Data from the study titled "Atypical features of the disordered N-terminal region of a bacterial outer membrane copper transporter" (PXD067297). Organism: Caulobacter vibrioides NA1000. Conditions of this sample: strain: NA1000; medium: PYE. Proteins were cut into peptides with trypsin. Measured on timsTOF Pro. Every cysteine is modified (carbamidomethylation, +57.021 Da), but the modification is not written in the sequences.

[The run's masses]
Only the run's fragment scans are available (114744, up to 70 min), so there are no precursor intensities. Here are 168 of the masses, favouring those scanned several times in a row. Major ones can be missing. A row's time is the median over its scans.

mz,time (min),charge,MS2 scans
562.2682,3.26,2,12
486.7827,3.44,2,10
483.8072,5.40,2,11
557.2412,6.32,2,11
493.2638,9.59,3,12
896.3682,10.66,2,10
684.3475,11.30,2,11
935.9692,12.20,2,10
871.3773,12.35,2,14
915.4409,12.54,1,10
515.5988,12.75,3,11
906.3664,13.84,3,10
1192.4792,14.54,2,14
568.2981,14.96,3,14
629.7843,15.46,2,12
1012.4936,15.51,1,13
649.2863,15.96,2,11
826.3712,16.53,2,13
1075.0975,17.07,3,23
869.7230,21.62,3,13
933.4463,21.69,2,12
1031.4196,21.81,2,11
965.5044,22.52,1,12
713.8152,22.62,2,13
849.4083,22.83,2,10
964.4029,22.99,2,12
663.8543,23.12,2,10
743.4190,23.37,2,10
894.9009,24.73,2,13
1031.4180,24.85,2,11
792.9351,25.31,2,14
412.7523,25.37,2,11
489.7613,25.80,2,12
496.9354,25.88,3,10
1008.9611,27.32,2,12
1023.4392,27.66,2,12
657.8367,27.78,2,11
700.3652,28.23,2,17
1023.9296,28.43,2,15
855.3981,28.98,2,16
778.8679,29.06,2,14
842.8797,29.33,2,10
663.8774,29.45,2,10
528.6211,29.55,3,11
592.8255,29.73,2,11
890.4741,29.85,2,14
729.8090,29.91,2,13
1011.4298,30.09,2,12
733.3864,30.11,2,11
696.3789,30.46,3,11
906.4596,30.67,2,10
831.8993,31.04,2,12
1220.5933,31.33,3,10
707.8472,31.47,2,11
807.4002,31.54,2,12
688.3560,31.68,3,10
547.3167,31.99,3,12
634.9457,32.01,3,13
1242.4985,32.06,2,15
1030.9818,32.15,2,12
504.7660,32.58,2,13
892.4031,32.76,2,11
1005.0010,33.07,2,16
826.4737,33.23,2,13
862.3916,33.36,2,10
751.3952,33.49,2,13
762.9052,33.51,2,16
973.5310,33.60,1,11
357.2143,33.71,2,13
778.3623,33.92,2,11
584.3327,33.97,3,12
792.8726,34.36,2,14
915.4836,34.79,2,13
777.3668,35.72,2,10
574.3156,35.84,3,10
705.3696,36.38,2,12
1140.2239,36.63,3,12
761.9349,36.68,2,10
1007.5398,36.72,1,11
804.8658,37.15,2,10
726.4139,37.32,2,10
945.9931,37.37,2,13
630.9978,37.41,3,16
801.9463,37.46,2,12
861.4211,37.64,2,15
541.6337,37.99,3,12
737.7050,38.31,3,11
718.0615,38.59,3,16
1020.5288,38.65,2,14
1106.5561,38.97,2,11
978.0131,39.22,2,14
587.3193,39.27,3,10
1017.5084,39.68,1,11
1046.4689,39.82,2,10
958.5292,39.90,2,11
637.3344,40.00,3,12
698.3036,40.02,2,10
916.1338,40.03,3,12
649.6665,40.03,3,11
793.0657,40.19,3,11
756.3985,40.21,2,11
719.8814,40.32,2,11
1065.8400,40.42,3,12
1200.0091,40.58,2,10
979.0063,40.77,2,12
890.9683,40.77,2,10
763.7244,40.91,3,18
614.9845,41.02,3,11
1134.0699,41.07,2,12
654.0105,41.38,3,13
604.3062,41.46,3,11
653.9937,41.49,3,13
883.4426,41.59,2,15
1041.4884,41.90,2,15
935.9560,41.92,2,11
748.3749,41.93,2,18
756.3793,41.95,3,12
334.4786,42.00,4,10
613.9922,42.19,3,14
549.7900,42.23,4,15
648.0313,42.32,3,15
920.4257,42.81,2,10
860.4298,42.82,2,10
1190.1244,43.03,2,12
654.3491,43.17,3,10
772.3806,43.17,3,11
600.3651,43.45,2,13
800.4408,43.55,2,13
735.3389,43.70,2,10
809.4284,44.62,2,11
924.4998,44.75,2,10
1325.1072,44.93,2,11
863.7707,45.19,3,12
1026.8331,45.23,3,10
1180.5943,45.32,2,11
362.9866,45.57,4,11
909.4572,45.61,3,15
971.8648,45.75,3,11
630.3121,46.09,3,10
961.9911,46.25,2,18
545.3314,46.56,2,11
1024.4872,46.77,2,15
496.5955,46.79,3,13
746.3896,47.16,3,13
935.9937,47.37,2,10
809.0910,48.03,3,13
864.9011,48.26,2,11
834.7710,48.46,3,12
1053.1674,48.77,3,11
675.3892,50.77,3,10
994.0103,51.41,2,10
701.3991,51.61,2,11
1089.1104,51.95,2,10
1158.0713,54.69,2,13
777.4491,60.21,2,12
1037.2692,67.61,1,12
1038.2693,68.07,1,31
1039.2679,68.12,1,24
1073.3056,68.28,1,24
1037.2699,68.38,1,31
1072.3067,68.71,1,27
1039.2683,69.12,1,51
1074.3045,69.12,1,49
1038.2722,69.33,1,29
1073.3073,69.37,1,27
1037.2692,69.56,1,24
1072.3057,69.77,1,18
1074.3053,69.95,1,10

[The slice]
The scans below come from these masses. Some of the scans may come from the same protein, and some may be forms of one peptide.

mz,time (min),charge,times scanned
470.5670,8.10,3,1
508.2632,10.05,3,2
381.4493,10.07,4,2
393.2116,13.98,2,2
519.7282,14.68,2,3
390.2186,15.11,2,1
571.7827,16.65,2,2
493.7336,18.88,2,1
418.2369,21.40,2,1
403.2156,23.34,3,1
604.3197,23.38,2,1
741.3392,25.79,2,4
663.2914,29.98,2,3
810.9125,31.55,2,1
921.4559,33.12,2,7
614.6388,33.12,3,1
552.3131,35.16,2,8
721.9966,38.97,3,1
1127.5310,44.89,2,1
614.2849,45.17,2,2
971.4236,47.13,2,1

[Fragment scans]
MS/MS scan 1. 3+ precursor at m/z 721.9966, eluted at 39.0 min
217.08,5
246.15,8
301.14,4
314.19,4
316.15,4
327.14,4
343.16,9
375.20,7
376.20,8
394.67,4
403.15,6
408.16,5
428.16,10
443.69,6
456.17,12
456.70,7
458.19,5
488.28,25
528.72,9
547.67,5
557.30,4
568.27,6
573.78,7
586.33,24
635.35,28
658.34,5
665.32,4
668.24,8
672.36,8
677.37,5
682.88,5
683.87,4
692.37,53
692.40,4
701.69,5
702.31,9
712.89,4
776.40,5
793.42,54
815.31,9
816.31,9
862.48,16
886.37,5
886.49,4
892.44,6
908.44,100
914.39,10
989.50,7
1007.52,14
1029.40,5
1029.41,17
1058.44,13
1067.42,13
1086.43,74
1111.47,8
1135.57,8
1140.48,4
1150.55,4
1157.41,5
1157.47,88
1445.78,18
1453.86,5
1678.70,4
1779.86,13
Candidate sequences:
1) CASHPDFVDGAVDTGFIEAR, 99%
From: Methylcrotonyl-CoA carboxylase biotin-containing subunit (CCNA_02250, A0A0H3C9X8)
Annotated peaks:
- y(2) +AR, 246.15
- y(3) +E, 375.20
- y(4) +I, 488.28
- y(5) +F, 635.35
- y(6) +G, 692.37
- y(7) +T, 793.42
- y(8) +D, 908.44
- y(9) +V, 1007.52
- y(11) +GA, 1135.57
- b(4), 456.17
- b(6) +PD, 668.24
- b(7) +F, 815.31
- b(7)++, 408.16
- b(8) +V, 914.39
- b(9) +D, 1029.41
- b(10) +G, 1086.43
- b(11) +A, 1157.47
- y(7)-NH3, 776.40
- y(9)-H2O, 989.50
- a(10), 1058.44
- internal DT, 217.08
- internal VDT, 316.15
- b(7) isotope, 816.31

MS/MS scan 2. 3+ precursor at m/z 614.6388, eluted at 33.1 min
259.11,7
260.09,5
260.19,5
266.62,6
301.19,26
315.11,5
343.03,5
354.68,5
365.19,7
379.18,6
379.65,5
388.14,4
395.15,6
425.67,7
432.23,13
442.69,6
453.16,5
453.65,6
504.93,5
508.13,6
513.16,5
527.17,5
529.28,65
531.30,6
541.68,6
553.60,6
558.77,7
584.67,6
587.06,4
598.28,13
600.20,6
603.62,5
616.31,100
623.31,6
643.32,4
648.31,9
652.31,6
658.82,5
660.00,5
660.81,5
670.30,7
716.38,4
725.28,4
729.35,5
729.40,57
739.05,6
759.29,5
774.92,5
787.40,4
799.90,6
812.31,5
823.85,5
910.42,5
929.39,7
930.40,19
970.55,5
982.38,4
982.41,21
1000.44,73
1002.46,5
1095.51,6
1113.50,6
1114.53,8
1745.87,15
Candidate sequences:
1) IGGAGEGGASDGAILSPMPGK, 90%
From: Methylcrotonyl-CoA carboxylase biotin-containing subunit (CCNA_02250, A0A0H3C9X8)
Annotated peaks:
- y(3) +PGK, 301.19
- y(4) +M, 432.23
- y(5) +P, 529.28
- y(6) +S, 616.31
- y(7) +L, 729.40
- y(10) +GAI, 970.55
- b(12), 929.39
- b(13) +A, 1000.44
- b(14) +I, 1113.50
- b(9)-H2O, 652.31
- b(13)-H2O, 982.41
- b(14)-H2O, 1095.51
- internal SDG, 260.09

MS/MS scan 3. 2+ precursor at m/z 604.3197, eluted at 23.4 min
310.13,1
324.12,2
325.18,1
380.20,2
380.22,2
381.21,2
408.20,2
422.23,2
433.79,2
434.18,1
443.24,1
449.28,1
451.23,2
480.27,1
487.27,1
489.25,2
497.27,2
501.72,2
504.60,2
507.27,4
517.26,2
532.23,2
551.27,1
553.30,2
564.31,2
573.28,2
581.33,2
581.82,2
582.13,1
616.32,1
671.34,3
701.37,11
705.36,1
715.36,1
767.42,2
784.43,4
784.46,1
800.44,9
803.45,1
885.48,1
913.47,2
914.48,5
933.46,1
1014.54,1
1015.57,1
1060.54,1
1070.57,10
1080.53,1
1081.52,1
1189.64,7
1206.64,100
Candidate sequences:
1) HGNVVHLFER, 98%
From: Methylcrotonyl-CoA carboxylase biotin-containing subunit (CCNA_02250, A0A0H3C9X8)
Annotated peaks:
- y(3) +FER, 451.23
- y(4) +L, 564.31
- y(5) +H, 701.37
- y(6) +V, 800.44
- y(9) +GNV, 1070.57
- b(4), 408.20
- b(5) +V, 507.27
- b(9)++, 517.26
- b(5)-H2O, 489.25
- a(4), 380.20

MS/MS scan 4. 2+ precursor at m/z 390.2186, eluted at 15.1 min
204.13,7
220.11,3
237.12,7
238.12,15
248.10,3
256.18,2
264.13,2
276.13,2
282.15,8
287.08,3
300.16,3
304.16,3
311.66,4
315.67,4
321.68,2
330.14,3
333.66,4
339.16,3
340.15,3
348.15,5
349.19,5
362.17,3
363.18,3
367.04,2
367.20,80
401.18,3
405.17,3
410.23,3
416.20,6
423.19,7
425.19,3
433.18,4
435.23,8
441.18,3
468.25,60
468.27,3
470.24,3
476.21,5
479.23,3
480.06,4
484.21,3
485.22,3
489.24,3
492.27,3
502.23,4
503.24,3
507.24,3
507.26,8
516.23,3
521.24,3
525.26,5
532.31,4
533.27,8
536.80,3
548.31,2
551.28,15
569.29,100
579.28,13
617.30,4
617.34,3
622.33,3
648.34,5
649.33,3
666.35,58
Candidate sequences:
1) LPTTYGK, 99%
From: Methylcrotonyl-CoA carboxylase biotin-containing subunit (CCNA_02250, A0A0H3C9X8)
Annotated peaks:
- y(2) +GK, 204.13
- y(3) +Y, 367.20
- y(4) +T, 468.25
- y(5) +T, 569.29
- y(6) +P, 666.35
- y(3)-H2O, 349.19
- y(5)-H2O, 551.28
- y(6)-H2O, 648.34
- internal PTT-H2O, 282.15
- internal PTT, 300.16
- internal TTYG, 423.19

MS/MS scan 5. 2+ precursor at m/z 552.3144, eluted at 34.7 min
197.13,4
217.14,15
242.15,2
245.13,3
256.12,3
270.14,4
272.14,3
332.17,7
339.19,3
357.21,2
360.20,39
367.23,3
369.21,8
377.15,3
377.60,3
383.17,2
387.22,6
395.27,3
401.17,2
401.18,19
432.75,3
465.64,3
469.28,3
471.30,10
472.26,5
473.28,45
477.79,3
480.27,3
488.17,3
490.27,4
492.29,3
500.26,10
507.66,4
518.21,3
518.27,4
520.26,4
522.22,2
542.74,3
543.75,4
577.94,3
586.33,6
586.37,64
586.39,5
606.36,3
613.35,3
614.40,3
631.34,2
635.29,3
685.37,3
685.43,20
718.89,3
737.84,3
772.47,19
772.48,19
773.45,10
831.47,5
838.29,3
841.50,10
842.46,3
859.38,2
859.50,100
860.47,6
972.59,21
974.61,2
Candidate sequences:
1) MLSSVLIANR, 99%
From: Methylcrotonyl-CoA carboxylase biotin-containing subunit (CCNA_02250, A0A0H3C9X8)
Annotated peaks:
- y(3) +ANR, 360.20
- y(4) +I, 473.28
- y(5) +L, 586.37
- y(6) +V, 685.43
- y(7) +S, 772.47
- y(8) +S, 859.50
- y(9) +L, 972.59
- b(2) +ML, 245.13
- b(3) +S, 332.17
- b(5) +SV, 518.27
- b(6) +L, 631.34
- y(2)-NH3, 272.14
- y(8)-H2O, 841.50
- y(8)-NH3, 842.46
- y(9)-H2O++, 477.79
- b(4)-H2O, 401.18
- b(5)-H2O, 500.26
- b(6)-H2O, 613.35
- a(2), 217.14
- a(5), 490.27
- internal LSSV, 387.22

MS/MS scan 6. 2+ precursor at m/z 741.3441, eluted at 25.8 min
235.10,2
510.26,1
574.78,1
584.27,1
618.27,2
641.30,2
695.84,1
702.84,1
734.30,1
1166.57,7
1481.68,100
Candidate sequences:
1) AEDFEAALGSCRR, 90%
From: Methylcrotonyl-CoA carboxylase biotin-containing subunit (CCNA_02250, A0A0H3C9X8)
Annotated peaks:
- y(9)++, 510.26
- y(10) +F, 1166.57
- y(11)++ +D, 641.30
- b(7), 734.30
- y(5)-NH3, 618.27
- y(10)-H2O++, 574.78
- precursor, 1481.68

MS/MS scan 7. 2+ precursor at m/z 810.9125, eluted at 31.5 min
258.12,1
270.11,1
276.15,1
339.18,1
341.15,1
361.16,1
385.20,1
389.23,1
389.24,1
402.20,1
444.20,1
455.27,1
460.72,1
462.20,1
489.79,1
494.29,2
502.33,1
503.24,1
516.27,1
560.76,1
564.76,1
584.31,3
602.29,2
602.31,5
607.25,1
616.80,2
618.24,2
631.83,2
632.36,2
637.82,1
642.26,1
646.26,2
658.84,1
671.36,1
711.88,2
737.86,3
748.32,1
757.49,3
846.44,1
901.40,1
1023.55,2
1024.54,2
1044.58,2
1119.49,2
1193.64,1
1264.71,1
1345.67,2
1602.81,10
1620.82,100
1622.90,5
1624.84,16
Candidate sequences:
1) EASAAFGDDRVLLEK, 90%
From: Methylcrotonyl-CoA carboxylase biotin-containing subunit (CCNA_02250, A0A0H3C9X8)
Annotated peaks:
- y(3) +LEK, 389.24
- y(4) +L, 502.33
- y(6) +RV, 757.49
- y(9) +GDD, 1044.58
- y(11)++ +AF, 631.83
- b(11), 1119.49
- b(12)++ +L, 616.80
- b(13) +L, 1345.67
- b(14)++ +E, 737.86
- y(12)-NH3++, 658.84
- b(3)-H2O, 270.11
- b(4)-H2O, 341.15
- precursor, 1620.82

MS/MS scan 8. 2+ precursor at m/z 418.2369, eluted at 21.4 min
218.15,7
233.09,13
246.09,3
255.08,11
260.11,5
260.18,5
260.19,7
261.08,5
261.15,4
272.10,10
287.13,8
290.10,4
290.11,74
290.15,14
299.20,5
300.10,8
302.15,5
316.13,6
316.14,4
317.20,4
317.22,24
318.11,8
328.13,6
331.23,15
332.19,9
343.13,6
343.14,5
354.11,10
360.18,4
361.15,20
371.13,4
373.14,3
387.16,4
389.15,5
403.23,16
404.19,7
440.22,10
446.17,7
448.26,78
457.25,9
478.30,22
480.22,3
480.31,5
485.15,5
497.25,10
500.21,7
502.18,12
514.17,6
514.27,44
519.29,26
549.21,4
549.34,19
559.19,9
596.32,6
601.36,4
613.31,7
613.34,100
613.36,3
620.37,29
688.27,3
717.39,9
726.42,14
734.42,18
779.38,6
Candidate sequences:
1) TNAAFLAK, 99%
From: Methylcrotonyl-CoA carboxylase biotin-containing subunit (CCNA_02250, A0A0H3C9X8)
Annotated peaks:
- y(2) +AK, 218.15
- y(3) +L, 331.23
- y(4) +F, 478.30
- y(5) +A, 549.34
- y(6) +A, 620.37
- y(7) +N, 734.42
- y(7)-NH3, 717.39

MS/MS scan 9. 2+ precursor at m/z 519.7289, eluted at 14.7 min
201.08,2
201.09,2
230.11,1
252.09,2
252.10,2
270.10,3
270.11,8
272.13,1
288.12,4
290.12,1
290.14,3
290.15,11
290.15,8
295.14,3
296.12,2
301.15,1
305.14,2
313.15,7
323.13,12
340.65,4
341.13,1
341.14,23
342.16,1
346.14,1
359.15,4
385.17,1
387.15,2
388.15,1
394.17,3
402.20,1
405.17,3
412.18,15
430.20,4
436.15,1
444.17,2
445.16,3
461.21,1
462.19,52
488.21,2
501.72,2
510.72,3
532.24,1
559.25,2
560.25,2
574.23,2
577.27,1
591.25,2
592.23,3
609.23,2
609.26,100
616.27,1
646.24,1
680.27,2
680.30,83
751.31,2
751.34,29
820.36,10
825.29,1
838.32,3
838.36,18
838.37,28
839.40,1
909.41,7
Candidate sequences:
1) EASAAFGDDR, 99%
From: Methylcrotonyl-CoA carboxylase biotin-containing subunit (CCNA_02250, A0A0H3C9X8)
Annotated peaks:
- y(2) +DR, 290.15
- y(3) +D, 405.17
- y(4) +G, 462.19
- y(5) +F, 609.26
- y(5)++, 305.14
- y(6) +A, 680.30
- y(6)++, 340.65
- y(7) +A, 751.34
- y(8) +S, 838.37
- y(9) +A, 909.41
- b(2) +EA, 201.08
- b(3) +S, 288.12
- b(4) +A, 359.15
- b(5) +A, 430.20
- b(6) +F, 577.27
- y(3)-NH3, 388.15
- y(4)-NH3, 445.16
- y(5)-H2O, 591.25
- y(5)-NH3, 592.23
- y(5)-H2O++, 296.12
- y(8)-H2O, 820.36
- b(3)-H2O, 270.11
- b(4)-H2O, 341.14
- b(5)-H2O, 412.18
- b(6)-H2O, 559.25
- b(7)-H2O, 616.27
- a(5), 402.20
- precursor-H2O++, 510.72
- b(6)-H2O isotope, 560.25

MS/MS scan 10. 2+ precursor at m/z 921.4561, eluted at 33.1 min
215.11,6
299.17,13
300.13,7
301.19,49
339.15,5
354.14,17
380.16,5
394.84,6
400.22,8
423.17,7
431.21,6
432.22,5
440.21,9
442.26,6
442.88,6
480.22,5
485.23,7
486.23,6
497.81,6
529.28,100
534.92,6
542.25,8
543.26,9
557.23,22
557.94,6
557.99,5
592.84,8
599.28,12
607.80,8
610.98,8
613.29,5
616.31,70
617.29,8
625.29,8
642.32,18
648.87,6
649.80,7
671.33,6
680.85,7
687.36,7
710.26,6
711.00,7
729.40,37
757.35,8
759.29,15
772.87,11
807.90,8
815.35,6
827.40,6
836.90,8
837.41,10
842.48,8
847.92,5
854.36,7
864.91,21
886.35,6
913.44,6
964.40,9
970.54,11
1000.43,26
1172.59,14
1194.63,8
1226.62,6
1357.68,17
Same neutral mass as scan 2, in a different charge state and at about the same time. Shared peaks include scan 2's b(13), y(3), y(4), y(5), y(6), y(7) and y(10).
Candidate sequences:
1) IGGAGEGGASDGAILSPMPGK, 99%
From: Methylcrotonyl-CoA carboxylase biotin-containing subunit (CCNA_02250, A0A0H3C9X8)
Annotated peaks:
- y(3) +PGK, 301.19
- y(4) +M, 432.22
- y(5) +P, 529.28
- y(6) +S, 616.31
- y(7) +L, 729.40
- y(8) +I, 842.48
- y(10) +GA, 970.54
- y(12) +SD, 1172.59
- y(15) +GGA, 1357.68
- y(18)++ +AGE, 807.90
- y(20)++ +GG, 864.91
- b(4), 299.17
- b(6) +GE, 485.23
- b(7) +G, 542.25
- b(8) +G, 599.28
- b(10) +AS, 757.35
- b(13) +DGA, 1000.43
- b(15) +IL, 1226.62
- y(14)-NH3++, 642.32
- y(19)-H2O++, 827.40
- b(11)-H2O, 854.36

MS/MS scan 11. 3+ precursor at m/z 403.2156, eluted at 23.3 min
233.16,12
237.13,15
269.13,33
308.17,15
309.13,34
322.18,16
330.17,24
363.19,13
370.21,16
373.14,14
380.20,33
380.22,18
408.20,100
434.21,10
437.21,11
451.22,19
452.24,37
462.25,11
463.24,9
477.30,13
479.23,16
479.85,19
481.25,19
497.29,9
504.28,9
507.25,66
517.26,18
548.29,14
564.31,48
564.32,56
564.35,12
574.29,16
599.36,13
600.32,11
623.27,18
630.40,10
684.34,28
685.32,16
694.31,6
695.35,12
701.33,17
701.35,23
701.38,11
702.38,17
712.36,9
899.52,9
Same neutral mass as scan 3, in a different charge state and at about the same time. The peaks in common include that scan's b(4), b(9)++, y(4) and y(5).
Candidate sequences:
1) HGNVVHLFER, 98%
From: Methylcrotonyl-CoA carboxylase biotin-containing subunit (CCNA_02250, A0A0H3C9X8)
Annotated peaks:
- y(4), 564.31
- y(5) +H, 701.38
- y(7) +VV, 899.52
- b(3) +HGN, 309.13
- b(4) +V, 408.20
- b(9)++, 517.26
- y(3)-NH3, 434.21
- y(5)-NH3, 684.34
- b(7)-H2O++, 370.21
- a(4), 380.20
- internal VHLF, 497.29

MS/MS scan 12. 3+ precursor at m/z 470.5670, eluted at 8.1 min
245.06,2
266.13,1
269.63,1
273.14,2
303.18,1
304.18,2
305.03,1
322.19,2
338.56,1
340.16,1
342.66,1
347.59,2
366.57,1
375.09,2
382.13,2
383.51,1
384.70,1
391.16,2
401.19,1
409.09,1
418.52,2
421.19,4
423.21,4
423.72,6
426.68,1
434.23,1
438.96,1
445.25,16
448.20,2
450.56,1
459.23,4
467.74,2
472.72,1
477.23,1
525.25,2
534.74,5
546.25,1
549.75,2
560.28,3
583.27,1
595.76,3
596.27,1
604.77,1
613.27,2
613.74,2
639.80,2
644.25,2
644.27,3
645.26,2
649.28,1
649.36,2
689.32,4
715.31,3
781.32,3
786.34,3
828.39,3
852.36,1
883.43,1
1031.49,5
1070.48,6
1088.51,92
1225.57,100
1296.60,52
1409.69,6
Candidate sequences:
1) IAHGADREDAAQR, 99%
From: Methylcrotonyl-CoA carboxylase biotin-containing subunit (CCNA_02250, A0A0H3C9X8)
Annotated peaks:
- y(2) +QR, 303.18
- y(4) +AA, 445.25
- y(5) +D, 560.28
- y(6) +E, 689.32
- y(7)++ +R, 423.21
- y(9) +AD, 1031.49
- y(10) +G, 1088.51
- y(11) +H, 1225.57
- y(12) +A, 1296.60
- y(7)-NH3, 828.39
- y(11)-NH3++, 604.77
- y(12)-H2O++, 639.80
- b(3)-H2O, 304.18
- precursor, 1409.69

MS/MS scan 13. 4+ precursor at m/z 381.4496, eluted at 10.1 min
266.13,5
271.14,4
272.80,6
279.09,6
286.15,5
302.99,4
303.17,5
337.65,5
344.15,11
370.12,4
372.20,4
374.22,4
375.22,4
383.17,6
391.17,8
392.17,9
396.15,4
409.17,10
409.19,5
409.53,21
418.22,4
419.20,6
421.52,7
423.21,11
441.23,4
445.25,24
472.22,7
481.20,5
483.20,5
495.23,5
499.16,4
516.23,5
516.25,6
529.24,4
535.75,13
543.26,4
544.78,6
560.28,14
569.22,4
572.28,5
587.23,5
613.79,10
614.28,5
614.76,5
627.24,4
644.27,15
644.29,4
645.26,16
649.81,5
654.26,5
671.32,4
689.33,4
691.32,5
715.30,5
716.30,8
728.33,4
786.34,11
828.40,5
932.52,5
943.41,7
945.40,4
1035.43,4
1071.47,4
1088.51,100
Compared with scan 12, the neutral mass is about 113.09 Da heavier. Shared peaks include that scan's y(4), y(5), y(6), y(7)++ and y(10).
Candidate sequences:
1) LIAHGADREDAAQR, 99%
From: Methylcrotonyl-CoA carboxylase biotin-containing subunit (CCNA_02250, A0A0H3C9X8)
Annotated peaks:
- y(3) +AQR, 374.22
- y(4) +A, 445.25
- y(5) +D, 560.28
- y(6) +E, 689.33
- y(7)++ +R, 423.21
- y(9)++ +AD, 516.25
- y(10) +G, 1088.51
- y(11)+++ +H, 409.19
- y(2)-NH3, 286.15
- y(5)-NH3, 543.26
- y(6)-H2O, 671.32
- y(7)-NH3, 828.40
- y(8)-NH3, 943.41
- y(8)-NH3++, 472.22
- y(10)-NH3, 1071.47
- y(10)-H2O++, 535.75
- internal AHG, 266.13
- internal AAQ, 271.14

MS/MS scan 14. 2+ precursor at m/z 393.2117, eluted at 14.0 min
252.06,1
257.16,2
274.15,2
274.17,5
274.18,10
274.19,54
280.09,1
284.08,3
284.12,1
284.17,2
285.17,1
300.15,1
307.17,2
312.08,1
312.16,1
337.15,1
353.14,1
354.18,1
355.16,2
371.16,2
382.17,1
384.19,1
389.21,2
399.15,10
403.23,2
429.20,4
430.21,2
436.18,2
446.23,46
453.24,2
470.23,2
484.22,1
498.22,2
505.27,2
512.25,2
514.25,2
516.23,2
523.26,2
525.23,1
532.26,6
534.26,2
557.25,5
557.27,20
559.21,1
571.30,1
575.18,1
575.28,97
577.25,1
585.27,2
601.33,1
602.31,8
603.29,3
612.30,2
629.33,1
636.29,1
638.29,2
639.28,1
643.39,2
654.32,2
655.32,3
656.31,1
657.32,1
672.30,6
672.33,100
Candidate sequences:
1) LPEGDVR, 99%
From: Methylcrotonyl-CoA carboxylase biotin-containing subunit (CCNA_02250, A0A0H3C9X8)
Annotated peaks:
- y(2) +VR, 274.19
- y(3) +D, 389.21
- y(4) +G, 446.23
- y(5) +E, 575.28
- y(6) +P, 672.33
- y(2)-NH3, 257.16
- y(5)-H2O, 557.27
- y(6)-H2O, 654.32
- internal PEG, 284.12
- internal PEGD, 399.15
- internal PEGDV, 498.22

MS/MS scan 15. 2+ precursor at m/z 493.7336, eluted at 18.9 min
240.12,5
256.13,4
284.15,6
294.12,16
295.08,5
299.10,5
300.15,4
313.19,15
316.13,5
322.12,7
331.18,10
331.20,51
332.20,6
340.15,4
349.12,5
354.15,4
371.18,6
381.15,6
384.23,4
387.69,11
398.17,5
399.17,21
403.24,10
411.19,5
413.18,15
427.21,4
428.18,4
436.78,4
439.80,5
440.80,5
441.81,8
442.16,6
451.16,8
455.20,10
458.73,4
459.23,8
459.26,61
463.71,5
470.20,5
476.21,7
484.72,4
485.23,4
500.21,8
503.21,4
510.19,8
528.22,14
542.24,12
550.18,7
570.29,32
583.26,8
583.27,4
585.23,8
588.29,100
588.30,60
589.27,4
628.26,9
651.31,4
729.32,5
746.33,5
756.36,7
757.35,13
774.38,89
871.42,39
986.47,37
Candidate sequences:
1) DPWEGAPSK, 99%
From: Methylcrotonyl-CoA carboxylase biotin-containing subunit (CCNA_02250, A0A0H3C9X8)
Annotated peaks:
- y(3) +PSK, 331.20
- y(5) +GA, 459.26
- y(6) +E, 588.30
- y(7) +W, 774.38
- y(7)++, 387.69
- y(8) +P, 871.42
- b(3) +DPW, 399.17
- b(4) +E, 528.22
- b(5) +G, 585.23
- y(3)-H2O, 313.19
- y(4)-H2O, 384.23
- y(6)-H2O, 570.29
- y(7)-H2O, 756.36
- y(7)-NH3, 757.35
- y(8)-H2O++, 427.21
- b(3)-H2O, 381.15
- b(4)-H2O, 510.19
- a(3), 371.18
- a(4), 500.21
- precursor-H2O++, 484.72
- internal PWE, 413.18
- internal PWEG, 470.20

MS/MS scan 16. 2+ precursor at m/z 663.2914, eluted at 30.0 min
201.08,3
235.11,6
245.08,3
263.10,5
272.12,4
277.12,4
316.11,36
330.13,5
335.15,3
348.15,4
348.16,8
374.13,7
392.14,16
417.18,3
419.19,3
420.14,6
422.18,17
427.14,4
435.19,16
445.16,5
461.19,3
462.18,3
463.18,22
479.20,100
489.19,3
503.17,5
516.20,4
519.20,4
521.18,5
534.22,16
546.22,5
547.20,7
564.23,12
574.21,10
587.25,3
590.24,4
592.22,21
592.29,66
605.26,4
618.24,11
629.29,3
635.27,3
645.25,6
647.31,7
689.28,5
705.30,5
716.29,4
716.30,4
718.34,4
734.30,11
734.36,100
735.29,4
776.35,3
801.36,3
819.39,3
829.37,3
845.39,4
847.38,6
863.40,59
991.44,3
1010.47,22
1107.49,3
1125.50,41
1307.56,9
Candidate sequences:
1) AEDFEAALGSCR, 99%
From: Methylcrotonyl-CoA carboxylase biotin-containing subunit (CCNA_02250, A0A0H3C9X8)
Annotated peaks:
- y(2) +CR, 335.15
- y(3) +S, 422.18
- y(4) +G, 479.20
- y(5) +L, 592.29
- y(7) +AA, 734.36
- y(8) +E, 863.40
- y(9) +F, 1010.47
- y(10) +D, 1125.50
- b(3) +AED, 316.11
- b(4) +F, 463.18
- b(5) +E, 592.22
- b(7) +AA, 734.30
- b(8) +L, 847.38
- b(10) +GS, 991.44
- y(4)-H2O, 461.19
- y(4)-NH3, 462.18
- y(8)-H2O, 845.39
- y(10)-H2O, 1107.49
- b(5)-H2O, 574.21
- b(6)-H2O, 645.25
- b(7)-H2O, 716.29
- b(8)-H2O, 829.37
- a(4), 435.19
- a(5), 564.23
- a(8), 819.39
- internal DF-CO, 235.11
- internal ED, 245.08
- internal DF, 263.10
- internal FE, 277.12
- internal EDF-H2O, 374.13
- internal EDF, 392.14
- internal FEAA, 419.19
- internal EDFE, 521.18

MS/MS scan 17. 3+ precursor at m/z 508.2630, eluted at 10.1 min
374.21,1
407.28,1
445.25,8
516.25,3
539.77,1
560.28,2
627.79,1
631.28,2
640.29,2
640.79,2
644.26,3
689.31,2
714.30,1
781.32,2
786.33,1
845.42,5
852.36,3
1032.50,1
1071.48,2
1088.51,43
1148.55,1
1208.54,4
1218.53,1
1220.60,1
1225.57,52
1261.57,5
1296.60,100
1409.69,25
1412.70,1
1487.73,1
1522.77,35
The same neutral mass as scan 13, in a different charge state and at about the same time. Recurring here: that scan's y(3), y(4), y(5), y(6), y(9)++ and y(10).
Candidate sequences:
1) LIAHGADREDAAQR, 99%
From: Methylcrotonyl-CoA carboxylase biotin-containing subunit (CCNA_02250, A0A0H3C9X8)
Annotated peaks:
- y(3) +AQR, 374.21
- y(4) +A, 445.25
- y(5) +D, 560.28
- y(6) +E, 689.31
- y(7) +R, 845.42
- y(9)++ +AD, 516.25
- y(10) +G, 1088.51
- y(11) +H, 1225.57
- y(12) +A, 1296.60
- y(13) +I, 1409.69
- b(10)++, 539.77
- b(12) +AA, 1220.60
- y(10)-NH3, 1071.48
- y(11)-NH3, 1208.54
- y(12)-NH3++, 640.29
- precursor, 1522.77
- y(12)-NH3++ isotope, 640.79

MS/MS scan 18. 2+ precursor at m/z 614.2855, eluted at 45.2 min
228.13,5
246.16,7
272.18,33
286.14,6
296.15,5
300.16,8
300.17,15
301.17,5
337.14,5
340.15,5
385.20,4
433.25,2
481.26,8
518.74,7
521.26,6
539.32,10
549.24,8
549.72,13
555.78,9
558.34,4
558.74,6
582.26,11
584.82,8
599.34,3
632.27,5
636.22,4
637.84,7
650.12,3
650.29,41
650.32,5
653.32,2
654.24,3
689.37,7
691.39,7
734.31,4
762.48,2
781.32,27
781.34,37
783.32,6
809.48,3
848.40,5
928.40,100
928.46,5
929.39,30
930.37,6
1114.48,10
Candidate sequences:
1) IWFMEMNTR, 99%
From: Methylcrotonyl-CoA carboxylase biotin-containing subunit (CCNA_02250, A0A0H3C9X8)
Annotated peaks:
- y(4), 521.26
- y(5) +E, 650.29
- y(6) +M, 781.34
- y(7) +F, 928.40
- y(8) +W, 1114.48
- b(2) +IW, 300.17
- y(5)-H2O, 632.27
- y(8)-NH3++, 549.24
- a(2), 272.18

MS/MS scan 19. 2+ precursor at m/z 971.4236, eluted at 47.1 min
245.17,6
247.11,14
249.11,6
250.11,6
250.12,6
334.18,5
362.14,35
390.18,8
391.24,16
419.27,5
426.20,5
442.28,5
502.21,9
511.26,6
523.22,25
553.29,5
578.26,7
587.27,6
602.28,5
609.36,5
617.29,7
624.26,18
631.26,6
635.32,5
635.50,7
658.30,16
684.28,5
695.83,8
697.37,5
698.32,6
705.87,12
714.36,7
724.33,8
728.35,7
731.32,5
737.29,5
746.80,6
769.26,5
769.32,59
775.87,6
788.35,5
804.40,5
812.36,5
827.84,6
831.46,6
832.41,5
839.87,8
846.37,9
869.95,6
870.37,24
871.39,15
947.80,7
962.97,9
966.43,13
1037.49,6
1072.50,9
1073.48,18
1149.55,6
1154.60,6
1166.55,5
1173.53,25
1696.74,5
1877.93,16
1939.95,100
Candidate sequences:
1) VDSAVEEGGEVTPFYDPM, 60%
From: Methylcrotonyl-CoA carboxylase biotin-containing subunit (CCNA_02250, A0A0H3C9X8), if the peptide is right
Annotated peaks:
- y(2) +PM, 247.11
- y(3) +D, 362.14
- y(6) +PFY, 769.32
- y(7) +T, 870.37
- b(11), 1072.50
- b(12) +T, 1173.53
- internal PFYD, 523.22

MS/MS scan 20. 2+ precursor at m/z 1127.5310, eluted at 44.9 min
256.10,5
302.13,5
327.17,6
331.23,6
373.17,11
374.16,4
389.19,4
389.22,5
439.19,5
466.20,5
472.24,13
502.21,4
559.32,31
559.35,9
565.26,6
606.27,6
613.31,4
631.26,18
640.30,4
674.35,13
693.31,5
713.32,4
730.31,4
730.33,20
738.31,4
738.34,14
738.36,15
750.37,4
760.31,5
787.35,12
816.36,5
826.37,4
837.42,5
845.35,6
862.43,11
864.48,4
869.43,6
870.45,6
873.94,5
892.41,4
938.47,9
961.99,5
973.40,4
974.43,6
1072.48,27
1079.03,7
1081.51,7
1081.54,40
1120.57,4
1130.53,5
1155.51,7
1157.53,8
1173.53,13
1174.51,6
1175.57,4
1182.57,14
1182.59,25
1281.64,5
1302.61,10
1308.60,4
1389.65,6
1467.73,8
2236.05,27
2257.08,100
Candidate sequences:
1) VDSAVEEGGEVTPFYDPMIAK, 99%
From: Methylcrotonyl-CoA carboxylase biotin-containing subunit (CCNA_02250, A0A0H3C9X8)
Annotated peaks:
- y(5), 559.32
- y(6) +D, 674.35
- y(7) +Y, 837.42
- y(9) +PF, 1081.54
- y(10) +T, 1182.59
- y(11) +V, 1281.64
- y(13) +GE, 1467.73
- b(3) +VDS, 302.13
- b(4) +A, 373.17
- b(5) +V, 472.24
- b(7) +EE, 730.33
- b(8) +G, 787.35
- b(10) +GE, 973.40
- b(11) +V, 1072.48
- b(12) +T, 1173.53
- b(9)-H2O, 826.37
- b(12)-H2O, 1155.51

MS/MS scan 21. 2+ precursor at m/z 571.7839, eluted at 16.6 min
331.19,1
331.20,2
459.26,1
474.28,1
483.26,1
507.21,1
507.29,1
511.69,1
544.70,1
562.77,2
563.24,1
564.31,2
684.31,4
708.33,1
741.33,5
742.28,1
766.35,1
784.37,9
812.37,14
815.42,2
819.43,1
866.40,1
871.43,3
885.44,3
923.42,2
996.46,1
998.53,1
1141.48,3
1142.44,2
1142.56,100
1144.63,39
Relative to scan 15, this peptide measures about 156.10 Da heavier. The peaks in common include that scan's y(3), y(5) and y(8). Moved by the same mass: that scan's b(4) to 684.31 (b(5) here), b(5) to 741.33 (b(6) here).
Candidate sequences:
1) RDPWEGAPSK, 99%
From: Methylcrotonyl-CoA carboxylase biotin-containing subunit (CCNA_02250, A0A0H3C9X8)
Annotated peaks:
- y(3) +PSK, 331.20
- y(5) +GA, 459.26
- y(8) +PWE, 871.43
- b(5), 684.31
- b(6) +G, 741.33
- b(7) +A, 812.37
- b(9) +PS, 996.46
- a(7), 784.37
- precursor-H2O++, 562.77
- precursor, 1142.56

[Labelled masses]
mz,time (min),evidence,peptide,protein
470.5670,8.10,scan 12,IAHGADREDAAQR,Methylcrotonyl-CoA carboxylase biotin-containing subunit (A0A0H3C9X8)
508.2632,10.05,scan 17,LIAHGADREDAAQR,Methylcrotonyl-CoA carboxylase biotin-containing subunit (A0A0H3C9X8)
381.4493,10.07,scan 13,LIAHGADREDAAQR,Methylcrotonyl-CoA carboxylase biotin-containing subunit (A0A0H3C9X8)
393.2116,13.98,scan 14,LPEGDVR,Methylcrotonyl-CoA carboxylase biotin-containing subunit (A0A0H3C9X8)
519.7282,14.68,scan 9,EASAAFGDDR,Methylcrotonyl-CoA carboxylase biotin-containing subunit (A0A0H3C9X8)
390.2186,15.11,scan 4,LPTTYGK,Methylcrotonyl-CoA carboxylase biotin-containing subunit (A0A0H3C9X8)
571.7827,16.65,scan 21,RDPWEGAPSK,Methylcrotonyl-CoA carboxylase biotin-containing subunit (A0A0H3C9X8)
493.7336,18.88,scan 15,DPWEGAPSK,Methylcrotonyl-CoA carboxylase biotin-containing subunit (A0A0H3C9X8)
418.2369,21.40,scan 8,TNAAFLAK,Methylcrotonyl-CoA carboxylase biotin-containing subunit (A0A0H3C9X8)
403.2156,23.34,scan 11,HGNVVHLFER,Methylcrotonyl-CoA carboxylase biotin-containing subunit (A0A0H3C9X8)
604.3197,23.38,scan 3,HGNVVHLFER,Methylcrotonyl-CoA carboxylase biotin-containing subunit (A0A0H3C9X8)
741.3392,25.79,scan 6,AEDFEAALGSCRR,Methylcrotonyl-CoA carboxylase biotin-containing subunit (A0A0H3C9X8)
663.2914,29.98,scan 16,AEDFEAALGSCR,Methylcrotonyl-CoA carboxylase biotin-containing subunit (A0A0H3C9X8)
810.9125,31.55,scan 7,EASAAFGDDRVLLEK,Methylcrotonyl-CoA carboxylase biotin-containing subunit (A0A0H3C9X8)
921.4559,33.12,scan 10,IGGAGEGGASDGAILSPMPGK,Methylcrotonyl-CoA carboxylase biotin-containing subunit (A0A0H3C9X8)
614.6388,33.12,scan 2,IGGAGEGGASDGAILSPMPGK,Methylcrotonyl-CoA carboxylase biotin-containing subunit (A0A0H3C9X8)
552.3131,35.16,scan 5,MLSSVLIANR,Methylcrotonyl-CoA carboxylase biotin-containing subunit (A0A0H3C9X8)
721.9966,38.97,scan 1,CASHPDFVDGAVDTGFIEAR,Methylcrotonyl-CoA carboxylase biotin-containing subunit (A0A0H3C9X8)
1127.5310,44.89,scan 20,VDSAVEEGGEVTPFYDPMIAK,Methylcrotonyl-CoA carboxylase biotin-containing subunit (A0A0H3C9X8)
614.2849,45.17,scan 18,IWFMEMNTR,Methylcrotonyl-CoA carboxylase biotin-containing subunit (A0A0H3C9X8)
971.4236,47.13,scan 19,VDSAVEEGGEVTPFYDPM (uncertain),"Methylcrotonyl-CoA carboxylase biotin-containing subunit (A0A0H3C9X8), if the peptide is right"

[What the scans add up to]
- Scans 1, 2, 3, 4, 5, 6, 7, 8, 9, 10, 11, 12, 13, 14, 15, 16, 17, 18, 20 and 21: 17 peptides of Methylcrotonyl-CoA carboxylase biotin-containing subunit (CCNA_02250, A0A0H3C9X8). These scans cover residues 1-10, 174-201, 218-227, 289-297, 365-406, 421-448, 480-489, 545-551 and 571-591 of its 654 residues. Scan 19 may belong here too.